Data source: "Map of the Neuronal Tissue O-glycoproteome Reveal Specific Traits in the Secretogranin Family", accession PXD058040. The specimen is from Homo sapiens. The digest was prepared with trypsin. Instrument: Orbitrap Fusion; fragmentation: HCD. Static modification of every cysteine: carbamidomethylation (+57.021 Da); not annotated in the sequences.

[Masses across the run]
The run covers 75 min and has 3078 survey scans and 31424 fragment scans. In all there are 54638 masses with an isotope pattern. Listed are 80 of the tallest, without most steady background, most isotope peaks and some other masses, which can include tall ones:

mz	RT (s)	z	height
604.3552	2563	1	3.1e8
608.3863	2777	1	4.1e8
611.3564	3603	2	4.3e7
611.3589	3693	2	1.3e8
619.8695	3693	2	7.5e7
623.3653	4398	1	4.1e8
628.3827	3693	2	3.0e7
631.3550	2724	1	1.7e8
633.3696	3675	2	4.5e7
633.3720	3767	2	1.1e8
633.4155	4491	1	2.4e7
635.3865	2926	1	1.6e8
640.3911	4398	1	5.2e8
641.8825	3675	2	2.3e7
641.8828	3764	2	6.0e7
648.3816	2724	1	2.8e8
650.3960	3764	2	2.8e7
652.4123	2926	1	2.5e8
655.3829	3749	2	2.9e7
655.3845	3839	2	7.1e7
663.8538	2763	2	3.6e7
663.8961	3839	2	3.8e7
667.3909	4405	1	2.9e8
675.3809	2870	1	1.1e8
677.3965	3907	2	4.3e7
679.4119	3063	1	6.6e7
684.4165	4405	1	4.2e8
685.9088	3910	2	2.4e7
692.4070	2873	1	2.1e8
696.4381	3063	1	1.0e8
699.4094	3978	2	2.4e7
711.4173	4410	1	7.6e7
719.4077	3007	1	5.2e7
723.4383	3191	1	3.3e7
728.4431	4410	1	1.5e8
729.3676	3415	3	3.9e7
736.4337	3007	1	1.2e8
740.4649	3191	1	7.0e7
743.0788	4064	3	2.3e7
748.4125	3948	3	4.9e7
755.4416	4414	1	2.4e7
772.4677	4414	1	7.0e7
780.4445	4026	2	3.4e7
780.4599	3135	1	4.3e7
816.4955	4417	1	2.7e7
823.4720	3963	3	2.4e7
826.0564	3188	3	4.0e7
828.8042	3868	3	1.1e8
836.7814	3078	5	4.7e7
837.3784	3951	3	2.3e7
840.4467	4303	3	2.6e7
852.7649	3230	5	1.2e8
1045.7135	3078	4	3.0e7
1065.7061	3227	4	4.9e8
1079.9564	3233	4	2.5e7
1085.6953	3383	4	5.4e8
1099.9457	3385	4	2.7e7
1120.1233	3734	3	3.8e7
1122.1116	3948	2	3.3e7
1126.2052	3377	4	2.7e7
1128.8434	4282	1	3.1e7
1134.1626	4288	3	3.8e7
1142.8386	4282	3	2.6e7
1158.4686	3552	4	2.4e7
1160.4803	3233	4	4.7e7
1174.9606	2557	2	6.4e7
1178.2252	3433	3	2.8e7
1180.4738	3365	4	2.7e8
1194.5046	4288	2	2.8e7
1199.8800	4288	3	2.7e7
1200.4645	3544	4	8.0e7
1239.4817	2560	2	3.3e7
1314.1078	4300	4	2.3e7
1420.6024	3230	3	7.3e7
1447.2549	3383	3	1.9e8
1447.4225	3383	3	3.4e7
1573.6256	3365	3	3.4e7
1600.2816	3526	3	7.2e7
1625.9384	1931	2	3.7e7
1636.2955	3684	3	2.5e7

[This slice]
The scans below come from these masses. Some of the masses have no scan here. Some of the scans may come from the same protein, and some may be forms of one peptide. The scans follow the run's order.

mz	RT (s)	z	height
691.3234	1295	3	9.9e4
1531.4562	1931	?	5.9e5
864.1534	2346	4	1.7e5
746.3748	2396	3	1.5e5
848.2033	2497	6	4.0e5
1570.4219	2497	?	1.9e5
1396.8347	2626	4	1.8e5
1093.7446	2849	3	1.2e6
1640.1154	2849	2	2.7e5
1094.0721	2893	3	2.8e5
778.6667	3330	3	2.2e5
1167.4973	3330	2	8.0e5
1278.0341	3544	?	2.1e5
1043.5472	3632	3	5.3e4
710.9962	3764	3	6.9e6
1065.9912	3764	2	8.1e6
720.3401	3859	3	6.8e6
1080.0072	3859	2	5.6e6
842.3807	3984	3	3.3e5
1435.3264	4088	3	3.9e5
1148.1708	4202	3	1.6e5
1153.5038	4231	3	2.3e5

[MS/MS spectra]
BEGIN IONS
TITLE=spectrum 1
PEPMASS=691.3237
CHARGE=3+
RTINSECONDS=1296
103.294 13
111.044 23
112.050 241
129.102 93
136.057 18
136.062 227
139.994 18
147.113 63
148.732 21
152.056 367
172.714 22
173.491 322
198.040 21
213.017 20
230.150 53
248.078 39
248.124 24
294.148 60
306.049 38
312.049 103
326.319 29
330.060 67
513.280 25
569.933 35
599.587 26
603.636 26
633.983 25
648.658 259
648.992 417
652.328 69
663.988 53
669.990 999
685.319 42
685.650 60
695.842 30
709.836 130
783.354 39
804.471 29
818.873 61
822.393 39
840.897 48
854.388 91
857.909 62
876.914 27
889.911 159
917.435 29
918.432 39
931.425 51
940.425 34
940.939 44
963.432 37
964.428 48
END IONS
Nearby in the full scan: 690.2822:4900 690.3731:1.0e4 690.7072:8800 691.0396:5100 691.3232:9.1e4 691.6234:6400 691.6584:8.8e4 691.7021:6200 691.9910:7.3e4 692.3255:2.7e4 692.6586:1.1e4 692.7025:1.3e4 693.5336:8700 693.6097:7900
Peak annotations: y1-H2O = 129.102, y1 = 147.113, y2-CH4SO = 230.150, y2 = 294.148, b9^2 = 513.280, b11^2 = 652.328, precursor-CH4SO^3 = 669.990, precursor-H2O^3 = 685.319, precursor-NH3^3 = 685.650, b12^2 = 709.836, b13^2 = 783.354, b14^2 = 818.873, b15^2 = 854.388, b16^2 = 889.911, b17^2 = 963.432
Proposed peptide: ARLAEQAERYDDM[Oxidation]AAAM[Oxidation]K
Confidence in the match: 90%
Not ruled out: none found
Protein: 14-3-3 protein gamma (YWHAG, P61981)

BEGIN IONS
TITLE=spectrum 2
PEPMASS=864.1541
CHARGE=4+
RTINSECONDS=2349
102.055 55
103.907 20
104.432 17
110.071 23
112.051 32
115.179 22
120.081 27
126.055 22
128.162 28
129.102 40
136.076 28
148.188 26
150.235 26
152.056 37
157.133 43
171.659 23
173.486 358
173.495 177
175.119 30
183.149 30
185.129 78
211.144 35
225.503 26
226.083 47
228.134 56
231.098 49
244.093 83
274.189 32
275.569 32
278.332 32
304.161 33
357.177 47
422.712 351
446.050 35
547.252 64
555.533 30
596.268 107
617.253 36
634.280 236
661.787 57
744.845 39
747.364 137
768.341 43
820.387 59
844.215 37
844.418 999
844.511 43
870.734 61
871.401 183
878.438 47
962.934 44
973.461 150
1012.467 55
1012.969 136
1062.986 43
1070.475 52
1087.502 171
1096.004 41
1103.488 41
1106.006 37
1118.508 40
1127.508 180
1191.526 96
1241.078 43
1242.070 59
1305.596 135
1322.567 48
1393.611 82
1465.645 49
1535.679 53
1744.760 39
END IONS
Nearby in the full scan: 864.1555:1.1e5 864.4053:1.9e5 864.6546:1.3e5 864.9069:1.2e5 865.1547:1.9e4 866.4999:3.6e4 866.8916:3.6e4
Peak annotations: imm. E = 102.055, imm. Y = 136.076, a2 = 157.133, y1 = 175.119, internal PL-CO = 183.149, b2 = 185.129, internal PL = 211.144, internal NE-H2O = 226.083, internal LN = 228.134, internal TE = 231.098, internal NE = 244.093, y2 = 304.161, internal ELN = 357.177, y7^2 = 422.712, y4 = 547.252, b10^2 = 596.268, y5-NH3 = 617.253, y5 = 634.280, b11^2 = 661.787, y6 = 747.364, b14^2 = 768.341, y7 = 844.418, b23^3 = 870.734, b17^2 = 962.934, y8 = 973.461, b18^2 = 1012.467, b19^2 = 1062.986, y9-NH3 = 1070.475, y9 = 1087.502, b20-H2O^2 = 1118.508, b20^2 = 1127.508, b10 = 1191.526, b22^2 = 1241.078, b23^2 = 1305.596, b11 = 1322.567, b12 = 1393.611, b14 = 1535.679
Proposed peptide: LAEQAERYDDMAAAM[Oxidation]KNVTELNEPLSNEER
Confidence in the match: 99%
Not ruled out: none found
Protein: 14-3-3 protein gamma (YWHAG, P61981)

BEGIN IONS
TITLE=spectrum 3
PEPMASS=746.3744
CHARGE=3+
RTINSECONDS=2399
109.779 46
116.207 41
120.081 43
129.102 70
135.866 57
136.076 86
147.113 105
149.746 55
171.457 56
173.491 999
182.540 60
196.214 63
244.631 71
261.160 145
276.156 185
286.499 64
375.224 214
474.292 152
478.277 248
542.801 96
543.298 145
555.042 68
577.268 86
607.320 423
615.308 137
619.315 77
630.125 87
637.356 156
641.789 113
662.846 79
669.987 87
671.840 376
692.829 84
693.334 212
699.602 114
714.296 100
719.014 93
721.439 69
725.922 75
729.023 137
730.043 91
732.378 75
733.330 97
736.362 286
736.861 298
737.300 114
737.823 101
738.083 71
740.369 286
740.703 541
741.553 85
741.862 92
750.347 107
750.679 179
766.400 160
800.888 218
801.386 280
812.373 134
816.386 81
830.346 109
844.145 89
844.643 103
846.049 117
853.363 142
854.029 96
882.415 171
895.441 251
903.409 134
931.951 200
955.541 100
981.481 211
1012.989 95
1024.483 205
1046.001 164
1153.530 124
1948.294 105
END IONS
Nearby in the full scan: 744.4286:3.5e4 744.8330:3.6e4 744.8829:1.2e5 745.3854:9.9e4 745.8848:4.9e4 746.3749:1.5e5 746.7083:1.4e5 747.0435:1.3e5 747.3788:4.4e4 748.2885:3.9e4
Peak annotations: b2^2 = 129.102, imm. Y = 136.076, y1 = 147.113, y2 = 276.156, y3 = 375.224, y4 = 474.292, b8^2 = 478.277, b9^2 = 542.801, y9^2 = 577.268, b10^2 = 607.320, y5 = 637.356, y10^2 = 641.789, b11^2 = 671.840, b12^2 = 736.362, b12^2 13C = 736.861, precursor-H2O^3 = 740.369, precursor-NH3^3 = 740.703, y6 = 766.400, b13^2 = 800.888, b13^2 13C = 801.386, b14^2 = 882.415, y7 = 895.441, b15^2 = 931.951, b8 = 955.541, b16^2 = 981.481, y8 = 1024.483, b17^2 = 1046.001, y9 = 1153.530
Proposed peptide: KKVEEVLEEEEEEYVVEK
Confidence in the match: 99%
Not ruled out: none found
Protein: Chromobox protein homolog 1 (CBX1, P83916)

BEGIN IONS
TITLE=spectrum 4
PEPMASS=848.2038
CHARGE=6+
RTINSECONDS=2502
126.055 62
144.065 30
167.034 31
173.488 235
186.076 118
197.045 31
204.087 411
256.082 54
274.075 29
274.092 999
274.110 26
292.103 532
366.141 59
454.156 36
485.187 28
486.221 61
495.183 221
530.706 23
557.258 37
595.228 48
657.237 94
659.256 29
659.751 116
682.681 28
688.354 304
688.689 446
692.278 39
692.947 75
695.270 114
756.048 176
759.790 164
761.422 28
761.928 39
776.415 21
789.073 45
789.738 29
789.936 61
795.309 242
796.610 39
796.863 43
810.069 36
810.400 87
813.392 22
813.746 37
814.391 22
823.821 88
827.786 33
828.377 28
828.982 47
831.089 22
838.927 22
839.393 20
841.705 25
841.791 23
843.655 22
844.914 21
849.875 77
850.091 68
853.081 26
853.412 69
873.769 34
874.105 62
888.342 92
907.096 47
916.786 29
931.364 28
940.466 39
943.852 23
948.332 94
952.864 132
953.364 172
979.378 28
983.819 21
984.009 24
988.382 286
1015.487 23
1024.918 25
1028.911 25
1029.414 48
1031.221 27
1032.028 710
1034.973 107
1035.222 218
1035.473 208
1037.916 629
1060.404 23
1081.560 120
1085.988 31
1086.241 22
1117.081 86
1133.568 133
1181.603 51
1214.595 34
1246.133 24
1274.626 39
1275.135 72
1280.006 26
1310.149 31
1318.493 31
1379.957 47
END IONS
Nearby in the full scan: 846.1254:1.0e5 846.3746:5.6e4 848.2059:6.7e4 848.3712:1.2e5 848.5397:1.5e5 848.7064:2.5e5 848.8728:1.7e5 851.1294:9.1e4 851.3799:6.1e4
Peak annotations: no assignments
Proposed peptide: no confident match

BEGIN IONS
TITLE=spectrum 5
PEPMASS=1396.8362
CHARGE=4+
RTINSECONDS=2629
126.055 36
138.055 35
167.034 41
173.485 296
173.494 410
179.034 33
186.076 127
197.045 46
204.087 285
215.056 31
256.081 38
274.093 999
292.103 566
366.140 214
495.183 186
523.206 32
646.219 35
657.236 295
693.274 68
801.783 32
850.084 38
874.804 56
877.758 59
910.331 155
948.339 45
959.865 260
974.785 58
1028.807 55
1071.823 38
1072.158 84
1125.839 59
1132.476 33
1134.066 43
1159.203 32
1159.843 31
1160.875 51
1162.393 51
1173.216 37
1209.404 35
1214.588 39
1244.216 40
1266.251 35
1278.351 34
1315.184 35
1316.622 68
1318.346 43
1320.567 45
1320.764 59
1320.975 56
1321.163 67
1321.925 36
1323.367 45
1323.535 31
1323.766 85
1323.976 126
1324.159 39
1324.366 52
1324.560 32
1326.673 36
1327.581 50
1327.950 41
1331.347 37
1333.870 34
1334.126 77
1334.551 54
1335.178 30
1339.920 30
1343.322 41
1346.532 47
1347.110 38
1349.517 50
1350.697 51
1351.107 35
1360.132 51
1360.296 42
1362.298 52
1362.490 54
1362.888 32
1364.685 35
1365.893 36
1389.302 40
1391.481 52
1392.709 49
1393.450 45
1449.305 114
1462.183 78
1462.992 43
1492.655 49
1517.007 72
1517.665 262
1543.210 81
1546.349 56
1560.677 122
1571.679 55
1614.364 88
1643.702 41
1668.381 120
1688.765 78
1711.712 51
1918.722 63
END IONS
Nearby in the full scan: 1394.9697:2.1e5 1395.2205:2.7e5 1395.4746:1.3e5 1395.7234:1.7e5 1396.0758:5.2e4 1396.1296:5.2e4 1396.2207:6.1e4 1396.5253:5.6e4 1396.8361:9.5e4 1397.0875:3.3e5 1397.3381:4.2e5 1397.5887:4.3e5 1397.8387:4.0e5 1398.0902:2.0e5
Peak annotations: no assignments
Proposed peptide: unknown

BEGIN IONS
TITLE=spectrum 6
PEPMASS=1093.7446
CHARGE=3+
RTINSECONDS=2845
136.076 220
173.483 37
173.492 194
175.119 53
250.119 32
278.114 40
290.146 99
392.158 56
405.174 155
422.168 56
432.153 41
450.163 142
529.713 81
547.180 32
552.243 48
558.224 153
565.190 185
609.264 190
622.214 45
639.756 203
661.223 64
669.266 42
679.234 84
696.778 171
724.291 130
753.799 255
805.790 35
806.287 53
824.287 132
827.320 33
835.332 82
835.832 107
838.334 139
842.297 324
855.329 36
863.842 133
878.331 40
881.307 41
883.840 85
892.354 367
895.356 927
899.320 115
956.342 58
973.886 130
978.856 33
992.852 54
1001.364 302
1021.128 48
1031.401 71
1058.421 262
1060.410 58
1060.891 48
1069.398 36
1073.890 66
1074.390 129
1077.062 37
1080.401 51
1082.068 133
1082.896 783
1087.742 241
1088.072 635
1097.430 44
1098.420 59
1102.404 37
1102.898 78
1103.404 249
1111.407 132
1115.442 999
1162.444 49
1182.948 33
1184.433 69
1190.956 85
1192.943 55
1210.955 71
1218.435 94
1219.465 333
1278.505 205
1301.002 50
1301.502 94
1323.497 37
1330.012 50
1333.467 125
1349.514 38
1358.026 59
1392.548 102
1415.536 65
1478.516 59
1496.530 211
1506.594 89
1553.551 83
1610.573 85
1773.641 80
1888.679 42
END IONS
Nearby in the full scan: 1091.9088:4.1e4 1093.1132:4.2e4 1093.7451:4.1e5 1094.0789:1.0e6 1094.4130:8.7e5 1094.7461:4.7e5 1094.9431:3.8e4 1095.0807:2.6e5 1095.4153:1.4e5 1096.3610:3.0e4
Peak annotations: imm. Y = 136.076, y1 = 175.119, internal YN-CO = 250.119, internal YN = 278.114, y2 = 290.146, internal YNN = 392.158, y3 = 405.174, a5 = 422.168, b5-H2O = 432.153, b5 = 450.163, y9^2 = 529.713, b6-H2O = 547.180, y4 = 552.243, y10^2 = 558.224, b6 = 565.190, y5 = 609.264, b7 = 622.214, y11^2 = 639.756, b8-H2O = 661.223, b8 = 679.234, y12^2 = 696.778, y6 = 724.291, y13^2 = 753.799, b9-H2O = 824.287, y14^2 = 835.332, y14^2 13C = 835.832, y7 = 838.334, b9 = 842.297, y15-NH3^2 = 855.329, y15^2 = 863.842, y8-NH3 = 878.331, b10-H2O = 881.307, y16-NH3^2 = 883.840, y16^2 = 892.354, y8 = 895.356, b10 = 899.320, b11 = 956.342, y17^2 = 973.886, y18^2 = 1031.401, y9 = 1058.421, y19-NH3^2 = 1080.401, precursor-H2O^3 = 1087.742, precursor-NH3^3 = 1088.072, y10-H2O = 1097.430, y10-NH3 = 1098.420, b12 = 1103.404, y10 = 1115.442, y20^2 = 1162.444, y21^2 = 1190.956, y22-NH3^2 = 1210.955, b13 = 1218.435, y22^2 = 1219.465, y11 = 1278.505, y23^2 = 1301.002, y23^2 13C = 1301.502, b14 = 1333.467, y25-NH3^2 = 1349.514, y25^2 = 1358.026, y12 = 1392.548, y26^2 = 1415.536, b15-H2O = 1478.516, b15 = 1496.530, y13 = 1506.594, b16 = 1553.551, b17 = 1610.573, b18 = 1773.641
Proposed peptide: GGDGYDGGYGGFDDYGGYNNYGYGNDGFDDR
Confidence in the match: 99%
Not ruled out: none found
Protein: Heterogeneous nuclear ribonucleoprotein H3 (HNRNPH3, P31942)

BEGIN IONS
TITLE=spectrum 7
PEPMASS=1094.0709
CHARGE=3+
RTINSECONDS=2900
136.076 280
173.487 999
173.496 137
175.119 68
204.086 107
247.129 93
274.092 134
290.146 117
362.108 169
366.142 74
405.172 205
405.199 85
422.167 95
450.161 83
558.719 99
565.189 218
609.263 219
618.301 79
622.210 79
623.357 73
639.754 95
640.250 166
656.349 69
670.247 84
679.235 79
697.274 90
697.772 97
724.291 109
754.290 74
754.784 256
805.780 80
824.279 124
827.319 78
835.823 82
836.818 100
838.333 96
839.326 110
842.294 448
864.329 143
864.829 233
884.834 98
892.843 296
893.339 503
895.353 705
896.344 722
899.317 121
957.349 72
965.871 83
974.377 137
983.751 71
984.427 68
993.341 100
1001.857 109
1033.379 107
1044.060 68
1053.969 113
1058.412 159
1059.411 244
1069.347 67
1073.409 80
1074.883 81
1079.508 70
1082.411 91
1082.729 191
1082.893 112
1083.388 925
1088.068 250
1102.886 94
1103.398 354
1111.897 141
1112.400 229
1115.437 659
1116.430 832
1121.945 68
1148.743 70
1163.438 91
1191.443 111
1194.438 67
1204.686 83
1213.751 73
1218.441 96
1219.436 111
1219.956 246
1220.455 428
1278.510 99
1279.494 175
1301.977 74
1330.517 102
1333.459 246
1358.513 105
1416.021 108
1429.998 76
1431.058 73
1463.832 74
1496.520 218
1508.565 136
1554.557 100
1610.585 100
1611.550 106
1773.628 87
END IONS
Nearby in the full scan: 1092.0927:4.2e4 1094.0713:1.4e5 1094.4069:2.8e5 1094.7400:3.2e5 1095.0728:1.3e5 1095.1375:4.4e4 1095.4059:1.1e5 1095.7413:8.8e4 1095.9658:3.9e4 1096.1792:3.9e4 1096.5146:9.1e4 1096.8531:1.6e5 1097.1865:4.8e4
Against scan 6, this peptide measures about 0.98 Da heavier. Recurring here: that scan's y5, y6, y7, y8, y9, y10, y11 and y11^2. Moved by the same mass, divided by the ion's charge: scan 6's y13^2 to 754.290, y14^2 to 835.823, y15^2 to 864.329, y16^2 to 892.843, y17^2 to 974.377.
Peak annotations: imm. Y = 136.076, y1 = 175.119, y2 = 290.146, y3 = 405.172, a5 = 422.167, b5 = 450.161, b6 = 565.189, y5 = 609.263, b7 = 622.210, y11^2 = 639.754, b8 = 679.235, y6 = 724.291, y13^2 = 754.290, b9-H2O = 824.279, y14^2 = 835.823, y7 = 838.333, b9 = 842.294, y15^2 = 864.329, y15^2 13C = 864.829, y16^2 = 892.843, y16^2 13C = 893.339, y8 = 895.353, b10 = 899.317, y17-NH3^2 = 965.871, y17^2 = 974.377, y9 = 1058.412, precursor-H2O^3 = 1088.068, b12 = 1103.398, y10 = 1115.437, y10 13C = 1116.430, y21^2 = 1191.443, b13 = 1218.441, b13 13C = 1219.436, y22^2 = 1219.956, y22^2 13C = 1220.455, y11 = 1278.510, b14 = 1333.459, y25^2 = 1358.513, y26^2 = 1416.021, b15 = 1496.520, b18 = 1773.628
Proposed peptide: GGDGYDGGYGGFDDYGGYN[Deamidated]NYGYGNDGFDDR
Confidence in the match: 55%
Not ruled out: GGDGYDGGYGGFDDYGGYNN[Deamidated]YGYGNDGFDDR - 40%
Too few site-determining ions to place the modification firmly.
Protein: Heterogeneous nuclear ribonucleoprotein H3 (HNRNPH3, P31942)

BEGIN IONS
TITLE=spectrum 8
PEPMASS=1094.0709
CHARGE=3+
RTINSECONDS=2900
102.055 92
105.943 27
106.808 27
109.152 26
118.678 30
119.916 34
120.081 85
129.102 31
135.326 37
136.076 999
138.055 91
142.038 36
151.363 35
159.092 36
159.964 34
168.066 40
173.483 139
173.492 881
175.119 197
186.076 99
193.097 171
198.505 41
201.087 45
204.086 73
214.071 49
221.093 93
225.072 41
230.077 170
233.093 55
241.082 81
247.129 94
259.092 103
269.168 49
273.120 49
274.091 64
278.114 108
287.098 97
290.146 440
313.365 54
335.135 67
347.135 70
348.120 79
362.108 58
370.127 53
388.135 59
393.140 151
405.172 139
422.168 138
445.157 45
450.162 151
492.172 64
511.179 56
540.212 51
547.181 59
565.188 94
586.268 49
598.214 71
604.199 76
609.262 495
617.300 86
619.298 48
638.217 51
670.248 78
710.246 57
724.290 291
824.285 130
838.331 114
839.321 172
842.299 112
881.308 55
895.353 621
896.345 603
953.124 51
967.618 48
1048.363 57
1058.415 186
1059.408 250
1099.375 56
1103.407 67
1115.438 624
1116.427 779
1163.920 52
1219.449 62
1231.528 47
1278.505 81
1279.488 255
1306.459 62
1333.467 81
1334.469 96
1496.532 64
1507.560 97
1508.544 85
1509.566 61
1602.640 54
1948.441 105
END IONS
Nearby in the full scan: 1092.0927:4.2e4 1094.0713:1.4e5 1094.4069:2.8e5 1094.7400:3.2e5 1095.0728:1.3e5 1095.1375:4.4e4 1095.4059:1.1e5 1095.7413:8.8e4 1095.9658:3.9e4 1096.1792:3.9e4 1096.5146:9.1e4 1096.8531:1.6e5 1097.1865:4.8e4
Compared with scan 6, this peptide measures about 0.98 Da heavier. Shared peaks include scan 6's b12, b14, b15, y1, y2, y3, y5 and y6. Shifted by that mass: that scan's y7 to 839.321, y8 to 896.345, y9 to 1059.408, y10 to 1116.427, y11 to 1279.488.
Peak annotations: imm. F = 120.081, imm. Y = 136.076, y1 = 175.119, internal GY-CO = 193.097, internal GY = 221.093, b3 = 230.077, y2-NH3 = 273.120, internal YN = 278.114, b4 = 287.098, y2 = 290.146, internal GYN = 335.135, internal GDGY = 393.140, y3 = 405.172, a5 = 422.168, b5 = 450.162, b6-H2O = 547.181, b6 = 565.188, b7-H2O = 604.199, y5 = 609.262, y6 = 724.290, b9-H2O = 824.285, y7 = 839.321, b9 = 842.299, b10-H2O = 881.308, y8 = 896.345, y9 = 1059.408, b12 = 1103.407, y10 = 1116.427, y11 = 1279.488, b14 = 1333.467, b14 13C = 1334.469, b15 = 1496.532, y13 = 1507.560
Proposed peptide: GGDGYDGGYGGFDDYGGYNNYGYGN[Deamidated]DGFDDR
Confidence in the match: 60%
Not ruled out: GGDGYDGGYGGFDDYGGYN[Deamidated]NYGYGNDGFDDR - 20%; GGDGYDGGYGGFDDYGGYNN[Deamidated]YGYGNDGFDDR - 15%
Too few site-determining ions to place the modification firmly.
Protein: Heterogeneous nuclear ribonucleoprotein H3 (HNRNPH3, P31942)

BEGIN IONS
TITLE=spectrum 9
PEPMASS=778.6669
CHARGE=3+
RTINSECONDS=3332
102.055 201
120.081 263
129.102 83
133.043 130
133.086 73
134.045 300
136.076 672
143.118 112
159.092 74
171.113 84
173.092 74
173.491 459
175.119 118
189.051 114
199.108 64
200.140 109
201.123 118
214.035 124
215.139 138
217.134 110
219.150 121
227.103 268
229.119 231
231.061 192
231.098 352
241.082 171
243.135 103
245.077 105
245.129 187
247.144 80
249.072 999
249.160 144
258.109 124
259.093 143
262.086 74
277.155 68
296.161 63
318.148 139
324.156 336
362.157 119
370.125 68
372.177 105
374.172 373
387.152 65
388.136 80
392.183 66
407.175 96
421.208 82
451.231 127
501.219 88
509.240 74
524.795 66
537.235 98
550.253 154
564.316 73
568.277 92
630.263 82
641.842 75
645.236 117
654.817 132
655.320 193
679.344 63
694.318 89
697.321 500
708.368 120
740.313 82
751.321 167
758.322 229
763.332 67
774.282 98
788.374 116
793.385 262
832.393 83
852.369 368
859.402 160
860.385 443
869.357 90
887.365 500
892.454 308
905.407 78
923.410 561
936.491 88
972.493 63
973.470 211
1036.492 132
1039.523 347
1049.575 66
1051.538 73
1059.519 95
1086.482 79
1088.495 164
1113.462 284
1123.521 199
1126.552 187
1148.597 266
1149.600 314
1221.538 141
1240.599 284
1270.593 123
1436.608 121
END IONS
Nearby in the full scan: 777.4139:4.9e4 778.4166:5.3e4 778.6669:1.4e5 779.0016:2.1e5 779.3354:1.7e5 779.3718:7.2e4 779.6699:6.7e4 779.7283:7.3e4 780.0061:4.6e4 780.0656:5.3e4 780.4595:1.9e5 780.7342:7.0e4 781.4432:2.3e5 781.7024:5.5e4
Peak annotations: imm. E = 102.055, imm. F = 120.081, y1 = 134.045, imm. Y = 136.076, a2 = 215.139, y2-H2O = 231.061, b2 = 243.135, y2 = 249.072, internal PEP = 324.156, y3 = 362.157, internal EEE-H2O = 370.125, b3 = 372.177, internal EPF = 374.172, internal EEQ = 387.152, internal EEE = 388.136, internal YID = 392.183, internal PEPP = 421.208, b4 = 501.219, internal PFEY = 537.235, internal PEPPE = 550.253, internal PPEPF = 568.277, b5 = 630.263, internal PPEPFE = 697.321, b6-H2O = 740.313, b6 = 758.322, internal PEPFEY = 763.332, b7-H2O = 869.357, b7 = 887.365, b9 = 1113.462, y10 = 1221.538, b12 = 1436.608
Proposed peptide: IEEEEQEPEPPEPFEYIDD
Confidence in the match: 99%
Not ruled out: none found
Protein: 26S proteasome non-ATPase regulatory subunit 1 (PSMD1, Q99460)

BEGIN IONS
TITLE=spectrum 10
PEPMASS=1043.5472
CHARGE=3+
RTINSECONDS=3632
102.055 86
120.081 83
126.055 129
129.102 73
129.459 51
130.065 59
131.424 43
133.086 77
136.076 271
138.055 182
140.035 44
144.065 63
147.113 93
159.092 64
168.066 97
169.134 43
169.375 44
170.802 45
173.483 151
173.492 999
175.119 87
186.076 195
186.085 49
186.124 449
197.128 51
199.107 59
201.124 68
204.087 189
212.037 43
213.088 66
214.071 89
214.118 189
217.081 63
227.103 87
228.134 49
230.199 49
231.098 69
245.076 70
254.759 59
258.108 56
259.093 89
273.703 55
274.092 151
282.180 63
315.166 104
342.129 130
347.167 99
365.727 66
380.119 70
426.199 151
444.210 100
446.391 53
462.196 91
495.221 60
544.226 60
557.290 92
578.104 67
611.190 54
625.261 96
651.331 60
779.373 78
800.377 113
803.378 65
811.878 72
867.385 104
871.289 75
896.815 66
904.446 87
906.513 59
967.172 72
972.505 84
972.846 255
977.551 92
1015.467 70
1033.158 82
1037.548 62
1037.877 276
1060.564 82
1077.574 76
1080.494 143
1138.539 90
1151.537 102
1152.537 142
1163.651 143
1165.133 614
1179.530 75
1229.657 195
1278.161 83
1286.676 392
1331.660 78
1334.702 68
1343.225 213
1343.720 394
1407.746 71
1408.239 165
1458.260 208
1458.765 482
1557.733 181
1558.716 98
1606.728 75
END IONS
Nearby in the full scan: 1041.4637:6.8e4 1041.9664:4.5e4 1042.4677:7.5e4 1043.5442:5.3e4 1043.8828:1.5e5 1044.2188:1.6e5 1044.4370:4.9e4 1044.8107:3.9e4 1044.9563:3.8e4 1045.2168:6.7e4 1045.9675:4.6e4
Peak annotations: imm. E = 102.055, imm. Y = 136.076, y1 = 175.119, a2 = 186.124, b2 = 214.118, internal VGA = 228.134, b3 = 315.166, b4-H2O = 426.199, b4 = 444.210, b5 = 557.290, b7 = 800.377, y8 = 906.513, y26^3 = 972.505, y26^3 13C = 972.846, y9 = 977.551, precursor-H2O^3 = 1037.548, precursor-NH3^3 = 1037.877, y11 = 1163.651, y21^2 = 1165.133, y22^2 = 1229.657, y23-NH3^2 = 1278.161, y23^2 = 1286.676, y24-NH3^2 = 1334.702, y24^2 = 1343.225, y24^2 13C = 1343.720, y25^2 = 1407.746, y25^2 13C = 1408.239, y26^2 = 1458.260, y26^2 13C = 1458.765
Proposed peptide: NVTELNEPLSNEERNLLSVAYKNVVGAR
Confidence in the match: 90%
Not ruled out: none found
Protein: 14-3-3 protein gamma (YWHAG, P61981)

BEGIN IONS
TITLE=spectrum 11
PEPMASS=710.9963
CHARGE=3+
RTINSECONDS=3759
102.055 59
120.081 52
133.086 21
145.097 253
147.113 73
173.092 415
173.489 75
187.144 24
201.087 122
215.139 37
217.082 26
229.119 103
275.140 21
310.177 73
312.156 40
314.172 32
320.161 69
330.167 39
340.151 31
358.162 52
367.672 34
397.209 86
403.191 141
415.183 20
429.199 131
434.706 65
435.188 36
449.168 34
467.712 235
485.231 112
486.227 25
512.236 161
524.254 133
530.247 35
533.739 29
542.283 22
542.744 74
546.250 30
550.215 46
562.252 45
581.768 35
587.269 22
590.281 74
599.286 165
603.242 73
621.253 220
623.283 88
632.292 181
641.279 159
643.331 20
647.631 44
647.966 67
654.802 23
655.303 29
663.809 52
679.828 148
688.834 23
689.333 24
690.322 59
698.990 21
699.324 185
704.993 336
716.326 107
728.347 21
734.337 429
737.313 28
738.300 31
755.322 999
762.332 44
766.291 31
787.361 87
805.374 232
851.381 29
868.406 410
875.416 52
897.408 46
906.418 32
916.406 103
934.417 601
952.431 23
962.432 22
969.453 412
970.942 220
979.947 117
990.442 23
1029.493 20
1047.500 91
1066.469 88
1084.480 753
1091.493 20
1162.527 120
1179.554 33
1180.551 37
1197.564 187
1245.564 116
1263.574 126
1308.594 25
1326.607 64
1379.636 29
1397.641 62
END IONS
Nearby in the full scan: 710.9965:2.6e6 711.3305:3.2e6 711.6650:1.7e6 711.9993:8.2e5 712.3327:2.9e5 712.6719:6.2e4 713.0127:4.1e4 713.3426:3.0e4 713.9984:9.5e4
Peak annotations: imm. E = 102.055, imm. F = 120.081, a2 = 145.097, y1 = 147.113, b2 = 173.092, internal TL-CO = 187.144, internal AE = 201.087, internal TL = 215.139, internal DT = 217.082, internal LD = 229.119, y2 = 310.177, internal LDT-H2O = 312.156, internal IAE = 314.172, b3 = 320.161, internal LDT = 330.167, internal ELD-H2O = 340.151, internal ELD = 358.162, y3 = 397.209, internal DDAI = 415.183, internal AELD = 429.199, y7^2 = 434.706, b4 = 435.188, internal AFDD = 449.168, y8^2 = 485.231, y4 = 512.236, y9-H2O^2 = 533.739, y9^2 = 542.744, b5 = 550.215, y10-H2O^2 = 590.281, y10^2 = 599.286, b6-H2O = 603.242, b6 = 621.253, y5 = 641.279, y11-H2O^2 = 654.802, y11-H2O^2 13C = 655.303, y11^2 = 663.809, y12-H2O^2 = 690.322, y12^2 = 699.324, precursor-H2O^3 = 704.993, b7-H2O = 716.326, b7 = 734.337, y6-H2O = 737.313, y6-NH3 = 738.300, y6 = 755.322, b8-H2O = 787.361, b8 = 805.374, y7-NH3 = 851.381, y7 = 868.406, y16-H2O^2 = 897.408, y16^2 = 906.418, b9-H2O = 916.406, b9 = 934.417, y8-NH3 = 952.431, y8 = 969.453, y17-H2O^2 = 970.942, y17^2 = 979.947, b10-H2O = 1029.493, b10 = 1047.500, y9-H2O = 1066.469, y9 = 1084.480, b11 = 1162.527, y10-H2O = 1179.554, y10-H2O 13C = 1180.551, y10 = 1197.564, b12-H2O = 1245.564, b12 = 1263.574, y11-H2O = 1308.594, y11 = 1326.607, y12-H2O = 1379.636, y12 = 1397.641
Proposed peptide: TAFDDAIAELDTLNEDSYK
Confidence in the match: 99%
Not ruled out: none found
Protein: 14-3-3 protein gamma (YWHAG, P61981)

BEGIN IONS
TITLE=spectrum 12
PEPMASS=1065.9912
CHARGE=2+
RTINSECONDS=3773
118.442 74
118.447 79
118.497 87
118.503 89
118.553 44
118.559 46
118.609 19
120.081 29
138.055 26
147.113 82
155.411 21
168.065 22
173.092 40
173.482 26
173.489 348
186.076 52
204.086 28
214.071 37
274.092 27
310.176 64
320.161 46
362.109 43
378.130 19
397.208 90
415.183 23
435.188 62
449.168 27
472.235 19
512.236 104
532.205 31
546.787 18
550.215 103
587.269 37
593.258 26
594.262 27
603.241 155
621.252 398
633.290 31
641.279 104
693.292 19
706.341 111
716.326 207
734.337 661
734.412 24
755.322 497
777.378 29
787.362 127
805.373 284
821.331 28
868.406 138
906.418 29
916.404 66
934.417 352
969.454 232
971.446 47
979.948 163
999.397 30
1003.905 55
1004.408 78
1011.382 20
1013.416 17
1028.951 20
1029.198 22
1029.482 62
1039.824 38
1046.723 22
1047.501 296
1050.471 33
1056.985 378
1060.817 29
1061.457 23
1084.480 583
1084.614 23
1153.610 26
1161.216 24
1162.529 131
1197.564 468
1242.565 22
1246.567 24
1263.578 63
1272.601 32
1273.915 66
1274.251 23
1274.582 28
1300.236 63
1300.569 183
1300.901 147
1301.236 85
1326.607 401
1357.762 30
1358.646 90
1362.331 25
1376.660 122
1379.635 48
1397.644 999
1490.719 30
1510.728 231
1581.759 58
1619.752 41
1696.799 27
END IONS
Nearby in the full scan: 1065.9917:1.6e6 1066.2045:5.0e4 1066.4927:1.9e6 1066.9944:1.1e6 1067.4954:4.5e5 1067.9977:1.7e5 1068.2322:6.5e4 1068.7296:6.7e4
Same neutral mass as scan 11, in a different charge state and at about the same time. Recurring here: that scan's y7, y8, y9, y10, y11, y12, y16^2 and y17^2.
Peak annotations: imm. F = 120.081, y1 = 147.113, b2 = 173.092, y2 = 310.176, b3 = 320.161, internal FDD = 378.130, y3 = 397.208, internal DDAI = 415.183, b4 = 435.188, internal AFDD = 449.168, y4 = 512.236, b5-H2O = 532.205, b5 = 550.215, a6 = 593.258, b6-H2O = 603.241, b6 = 621.252, y5 = 641.279, a7 = 706.341, b7-H2O = 716.326, b7 = 734.337, y6 = 755.322, a8 = 777.378, b8-H2O = 787.362, b8 = 805.373, y7 = 868.406, y16^2 = 906.418, b9-H2O = 916.404, b9 = 934.417, y8 = 969.454, y17^2 = 979.948, b10-H2O = 1029.482, b10 = 1047.501, precursor-H2O^2 = 1056.985, y9 = 1084.480, b11 = 1162.529, y10 = 1197.564, b12 = 1263.578, y11 = 1326.607, b13-H2O = 1358.646, b13 = 1376.660, y12-H2O = 1379.635, y12 = 1397.644, y13 = 1510.728, y14 = 1581.759, b15 = 1619.752, y15 = 1696.799
Proposed peptide: TAFDDAIAELDTLNEDSYK
Confidence in the match: 99%
Not ruled out: none found
Protein: 14-3-3 protein gamma (YWHAG, P61981)

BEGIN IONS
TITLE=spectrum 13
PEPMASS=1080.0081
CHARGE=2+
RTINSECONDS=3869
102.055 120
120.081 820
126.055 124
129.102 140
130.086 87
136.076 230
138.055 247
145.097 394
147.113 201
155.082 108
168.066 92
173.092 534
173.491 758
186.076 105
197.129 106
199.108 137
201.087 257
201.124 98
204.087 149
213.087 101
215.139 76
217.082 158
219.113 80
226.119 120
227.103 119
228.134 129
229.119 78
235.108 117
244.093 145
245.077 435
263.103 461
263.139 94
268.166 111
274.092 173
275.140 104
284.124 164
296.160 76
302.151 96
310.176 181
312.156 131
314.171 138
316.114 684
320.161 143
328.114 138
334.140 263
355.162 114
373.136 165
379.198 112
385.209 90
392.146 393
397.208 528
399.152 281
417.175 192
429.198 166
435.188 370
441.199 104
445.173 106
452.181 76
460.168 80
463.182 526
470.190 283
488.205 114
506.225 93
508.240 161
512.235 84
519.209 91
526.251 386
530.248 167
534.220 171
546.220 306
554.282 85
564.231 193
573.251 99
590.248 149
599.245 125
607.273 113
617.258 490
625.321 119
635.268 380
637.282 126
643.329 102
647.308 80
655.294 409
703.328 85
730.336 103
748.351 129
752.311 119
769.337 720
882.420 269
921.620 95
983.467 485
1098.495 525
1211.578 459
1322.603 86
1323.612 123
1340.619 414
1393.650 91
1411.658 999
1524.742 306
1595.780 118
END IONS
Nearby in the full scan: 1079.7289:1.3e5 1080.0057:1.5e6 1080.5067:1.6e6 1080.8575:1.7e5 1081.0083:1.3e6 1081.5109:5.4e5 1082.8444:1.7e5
Peak annotations: imm. E = 102.055, imm. F = 120.081, y1-H2O = 129.102, y1-NH3 = 130.086, imm. Y = 136.076, a2 = 145.097, y1 = 147.113, b2-H2O = 155.082, b2 = 173.092, internal TL-H2O = 197.129, internal EA = 201.087, internal LD-CO = 201.124, internal TL = 215.139, internal DT = 217.082, internal AF = 219.113, internal LN = 228.134, internal LD = 229.119, internal FD-CO = 235.108, internal NE = 244.093, internal DE = 245.077, internal FD = 263.103, internal EAI-H2O = 296.160, b3-H2O = 302.151, y2 = 310.176, internal EAI = 314.171, internal DEA = 316.114, b3 = 320.161, internal AFD = 334.140, internal NEE = 373.136, y3-H2O = 379.198, internal EAIA = 385.209, internal FDE = 392.146, y3 = 397.208, b4-H2O = 417.175, internal DEAI = 429.198, b4 = 435.188, internal NEES = 460.168, internal AFDE = 463.182, y4-H2O = 508.240, y4 = 526.251, b5-H2O = 546.220, b5 = 564.231, a6 = 607.273, b6-H2O = 617.258, b6 = 635.268, y5-H2O = 637.282, y5 = 655.294, b7-H2O = 730.336, b7 = 748.351, y6-NH3 = 752.311, y6 = 769.337, y7 = 882.420, y8 = 983.467, y9 = 1098.495, y10 = 1211.578, y11-H2O = 1322.603, y11-H2O 13C = 1323.612, y11 = 1340.619, y12-H2O = 1393.650, y12 = 1411.658, y13 = 1524.742, y14 = 1595.780
Proposed peptide: TAFDEAIAELDTLNEESYK
Confidence in the match: 99%
Not ruled out: none found
Protein: 14-3-3 protein beta/alpha (YWHAB, P31946)

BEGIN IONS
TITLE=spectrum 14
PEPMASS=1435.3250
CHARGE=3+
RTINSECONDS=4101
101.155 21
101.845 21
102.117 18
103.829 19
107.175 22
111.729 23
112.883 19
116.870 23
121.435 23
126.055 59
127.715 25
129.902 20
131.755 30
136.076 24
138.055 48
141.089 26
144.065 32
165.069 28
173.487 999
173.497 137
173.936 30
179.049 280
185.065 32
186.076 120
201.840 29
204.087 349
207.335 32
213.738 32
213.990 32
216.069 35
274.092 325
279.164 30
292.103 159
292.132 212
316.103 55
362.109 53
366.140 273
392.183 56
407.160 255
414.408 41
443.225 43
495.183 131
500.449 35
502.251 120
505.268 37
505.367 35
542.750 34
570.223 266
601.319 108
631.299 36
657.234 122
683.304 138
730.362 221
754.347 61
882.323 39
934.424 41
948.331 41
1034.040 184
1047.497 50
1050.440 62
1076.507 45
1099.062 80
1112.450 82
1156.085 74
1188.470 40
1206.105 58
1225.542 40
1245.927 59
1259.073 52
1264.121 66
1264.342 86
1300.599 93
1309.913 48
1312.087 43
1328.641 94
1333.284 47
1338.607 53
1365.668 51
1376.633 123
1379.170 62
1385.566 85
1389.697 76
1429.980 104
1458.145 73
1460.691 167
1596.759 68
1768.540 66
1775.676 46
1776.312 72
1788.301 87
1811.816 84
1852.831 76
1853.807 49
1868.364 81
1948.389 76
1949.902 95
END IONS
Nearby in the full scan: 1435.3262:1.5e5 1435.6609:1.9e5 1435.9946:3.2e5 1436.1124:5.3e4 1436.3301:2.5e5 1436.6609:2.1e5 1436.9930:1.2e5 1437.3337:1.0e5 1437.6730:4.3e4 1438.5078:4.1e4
Peak annotations: imm. Y = 136.076, y1 = 179.049, y2 = 292.132, internal LYD = 392.183, y3 = 407.160, b5 = 502.251, internal LYDI = 505.268, y4 = 570.223, b6 = 601.319, y5 = 683.304, b7 = 730.362, y6 = 754.347, b19^2 = 1034.040, y9 = 1112.450, b22^2 = 1206.105, y10 = 1225.542, y11 = 1385.566, b13 = 1389.697, y24^2 = 1458.145, b28^2 = 1596.759
Proposed peptide: VSDTVVEPYNATLSIHQLVENTDETYCIDNEALYDIC
Confidence in the match: 90%
Not ruled out: none found
Protein: Tubulin beta-3 chain (TUBB3, Q13509)

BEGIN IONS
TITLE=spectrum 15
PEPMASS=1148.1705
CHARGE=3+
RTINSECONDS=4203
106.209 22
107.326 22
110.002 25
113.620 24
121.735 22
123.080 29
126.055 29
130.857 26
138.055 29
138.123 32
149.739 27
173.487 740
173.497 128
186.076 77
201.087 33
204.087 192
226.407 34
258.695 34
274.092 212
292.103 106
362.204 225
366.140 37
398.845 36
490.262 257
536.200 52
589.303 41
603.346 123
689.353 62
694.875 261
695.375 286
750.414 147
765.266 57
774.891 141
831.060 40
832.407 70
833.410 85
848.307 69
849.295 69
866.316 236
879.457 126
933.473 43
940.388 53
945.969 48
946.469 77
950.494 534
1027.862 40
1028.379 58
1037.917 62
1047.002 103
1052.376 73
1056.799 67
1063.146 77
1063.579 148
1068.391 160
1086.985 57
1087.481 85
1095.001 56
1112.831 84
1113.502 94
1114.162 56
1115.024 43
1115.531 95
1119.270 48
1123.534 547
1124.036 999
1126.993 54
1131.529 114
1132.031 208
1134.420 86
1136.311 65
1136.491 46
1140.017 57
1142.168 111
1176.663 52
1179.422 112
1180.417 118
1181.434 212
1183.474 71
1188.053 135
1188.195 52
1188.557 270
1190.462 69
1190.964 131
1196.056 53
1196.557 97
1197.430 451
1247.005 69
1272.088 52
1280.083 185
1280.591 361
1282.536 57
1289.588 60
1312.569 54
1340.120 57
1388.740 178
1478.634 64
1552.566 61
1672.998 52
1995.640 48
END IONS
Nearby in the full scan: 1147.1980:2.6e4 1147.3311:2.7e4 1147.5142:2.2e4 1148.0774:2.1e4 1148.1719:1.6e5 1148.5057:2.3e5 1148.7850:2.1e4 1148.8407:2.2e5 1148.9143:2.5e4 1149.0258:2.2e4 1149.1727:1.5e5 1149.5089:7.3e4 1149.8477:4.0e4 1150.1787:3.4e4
Peak annotations: internal AE = 201.087, y3 = 362.204, y4 = 490.262, b5 = 536.200, y5 = 603.346, y12^2 = 694.875, y12^2 13C = 695.375, y6 = 750.414, b7 = 765.266, y13^2 = 774.891, y14^2 = 832.407, b8-H2O = 848.307, b8-NH3 = 849.295, b8 = 866.316, y7 = 879.457, y8-NH3 = 933.473, y16^2 = 945.969, y16^2 13C = 946.469, y8 = 950.494, y9 = 1063.579, b9 = 1068.391, y19-NH3^2 = 1115.024, y19-NH3^2 13C = 1115.531, y19^2 = 1123.534, y19^2 13C = 1124.036, precursor-H2O^3 = 1142.168, y10 = 1176.663, b10-H2O = 1179.422, b10-NH3 = 1180.417, y20^2 = 1188.053, y20^2 13C = 1188.557, b10 = 1197.430, y21-H2O^2 = 1280.083, y21-NH3^2 = 1280.591, y12 = 1388.740, b13 = 1552.566
Proposed peptide: GFSDEDNTW[Oxidation]EPEENLDCPDLIAEFLQSQK
Confidence in the match: 75%
Not ruled out: none found
Protein: Chromobox protein homolog 1 (CBX1, P83916), if the peptide is right

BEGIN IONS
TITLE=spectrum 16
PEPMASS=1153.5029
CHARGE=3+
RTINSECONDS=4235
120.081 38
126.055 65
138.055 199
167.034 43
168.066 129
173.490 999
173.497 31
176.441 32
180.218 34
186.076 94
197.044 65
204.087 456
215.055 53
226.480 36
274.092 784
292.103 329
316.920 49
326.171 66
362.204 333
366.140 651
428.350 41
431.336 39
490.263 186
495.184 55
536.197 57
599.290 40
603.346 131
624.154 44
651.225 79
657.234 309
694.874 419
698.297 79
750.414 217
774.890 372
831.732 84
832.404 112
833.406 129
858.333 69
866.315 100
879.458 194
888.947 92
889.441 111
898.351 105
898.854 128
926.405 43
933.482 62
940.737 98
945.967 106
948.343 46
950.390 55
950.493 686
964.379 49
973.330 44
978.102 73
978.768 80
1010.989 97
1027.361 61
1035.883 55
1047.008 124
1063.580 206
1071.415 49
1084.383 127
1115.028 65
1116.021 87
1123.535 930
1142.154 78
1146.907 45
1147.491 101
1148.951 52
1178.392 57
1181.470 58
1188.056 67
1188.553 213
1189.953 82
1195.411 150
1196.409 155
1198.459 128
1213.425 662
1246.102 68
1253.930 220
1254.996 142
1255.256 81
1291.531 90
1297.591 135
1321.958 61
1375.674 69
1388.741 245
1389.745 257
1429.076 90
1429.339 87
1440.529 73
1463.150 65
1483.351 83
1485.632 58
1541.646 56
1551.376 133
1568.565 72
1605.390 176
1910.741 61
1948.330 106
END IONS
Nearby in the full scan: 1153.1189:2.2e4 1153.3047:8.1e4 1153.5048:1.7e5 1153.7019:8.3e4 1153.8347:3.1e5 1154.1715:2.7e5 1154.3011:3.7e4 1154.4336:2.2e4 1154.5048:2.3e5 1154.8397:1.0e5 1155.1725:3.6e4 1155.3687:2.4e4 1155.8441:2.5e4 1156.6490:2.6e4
Peak annotations: imm. F = 120.081, internal PDL = 326.171, y3 = 362.204, y4 = 490.263, b5 = 536.197, y5 = 603.346, b6 = 651.225, y12^2 = 694.874, internal PEENLD = 698.297, y6 = 750.414, y13^2 = 774.890, y14^2 = 832.404, b8 = 866.315, y7 = 879.458, y15^2 = 888.947, y15^2 13C = 889.441, y16^2 = 945.967, y8 = 950.493, y9 = 1063.580, b9 = 1084.383, y19-NH3^2 = 1115.028, y19^2 = 1123.535, precursor-H2O^3 = 1147.491, y20^2 = 1188.056, b10-H2O = 1195.411, b10-NH3 = 1196.409, b10 = 1213.425, y12 = 1388.741, y12 13C = 1389.745, b13 = 1568.565
Proposed peptide: GFSDEDNTW[Dioxidation]EPEENLDCPDLIAEFLQSQK
Confidence in the match: 90%
Not ruled out: none found
Protein: Chromobox protein homolog 1 (CBX1, P83916)

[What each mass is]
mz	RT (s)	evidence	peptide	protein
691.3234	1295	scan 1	ARLAEQAERYDDM[Oxidation]AAAM[Oxidation]K	YWHAG
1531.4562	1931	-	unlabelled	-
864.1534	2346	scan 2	LAEQAERYDDMAAAM[Oxidation]KNVTELNEPLSNEER	YWHAG
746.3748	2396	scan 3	KKVEEVLEEEEEEYVVEK	CBX1
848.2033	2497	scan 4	unlabelled	-
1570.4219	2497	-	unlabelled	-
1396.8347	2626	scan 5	unlabelled	-
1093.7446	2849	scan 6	GGDGYDGGYGGFDDYGGYNNYGYGNDGFDDR	HNRNPH3
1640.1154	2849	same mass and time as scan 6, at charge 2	GGDGYDGGYGGFDDYGGYNNYGYGNDGFDDR	HNRNPH3
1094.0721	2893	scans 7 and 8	GGDGYDGGYGGFDDYGGYNNYGYGN[Deamidated]DGFDDR (site uncertain)	HNRNPH3
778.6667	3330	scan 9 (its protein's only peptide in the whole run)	IEEEEQEPEPPEPFEYIDD	PSMD1 (rests on one peptide)
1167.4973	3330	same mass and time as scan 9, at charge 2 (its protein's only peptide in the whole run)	IEEEEQEPEPPEPFEYIDD	PSMD1 (rests on one peptide)
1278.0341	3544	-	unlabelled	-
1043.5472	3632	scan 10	NVTELNEPLSNEERNLLSVAYKNVVGAR	YWHAG
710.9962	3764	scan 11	TAFDDAIAELDTLNEDSYK	YWHAG
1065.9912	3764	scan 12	TAFDDAIAELDTLNEDSYK	YWHAG
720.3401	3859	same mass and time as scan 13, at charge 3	TAFDEAIAELDTLNEESYK	YWHAB
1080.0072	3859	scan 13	TAFDEAIAELDTLNEESYK	YWHAB
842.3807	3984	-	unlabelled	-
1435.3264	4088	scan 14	VSDTVVEPYNATLSIHQLVENTDETYCIDNEALYDIC	TUBB3
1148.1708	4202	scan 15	GFSDEDNTW[Oxidation]EPEENLDCPDLIAEFLQSQK (uncertain)	CBX1, if the peptide is right
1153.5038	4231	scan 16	GFSDEDNTW[Dioxidation]EPEENLDCPDLIAEFLQSQK	CBX1

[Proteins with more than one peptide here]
- Scans 1, 2, 10, 11 and 12: 4 peptides of 14-3-3 protein gamma (YWHAG, P61981). These scans cover residues 11-56 and 199-217 of its 247 residues.
- Scans 3 and 16: 2 peptides of Chromobox protein homolog 1 (CBX1, P83916). These scans cover residues 8-25 and 44-72 of its 185 residues. Scan 15 may belong here too.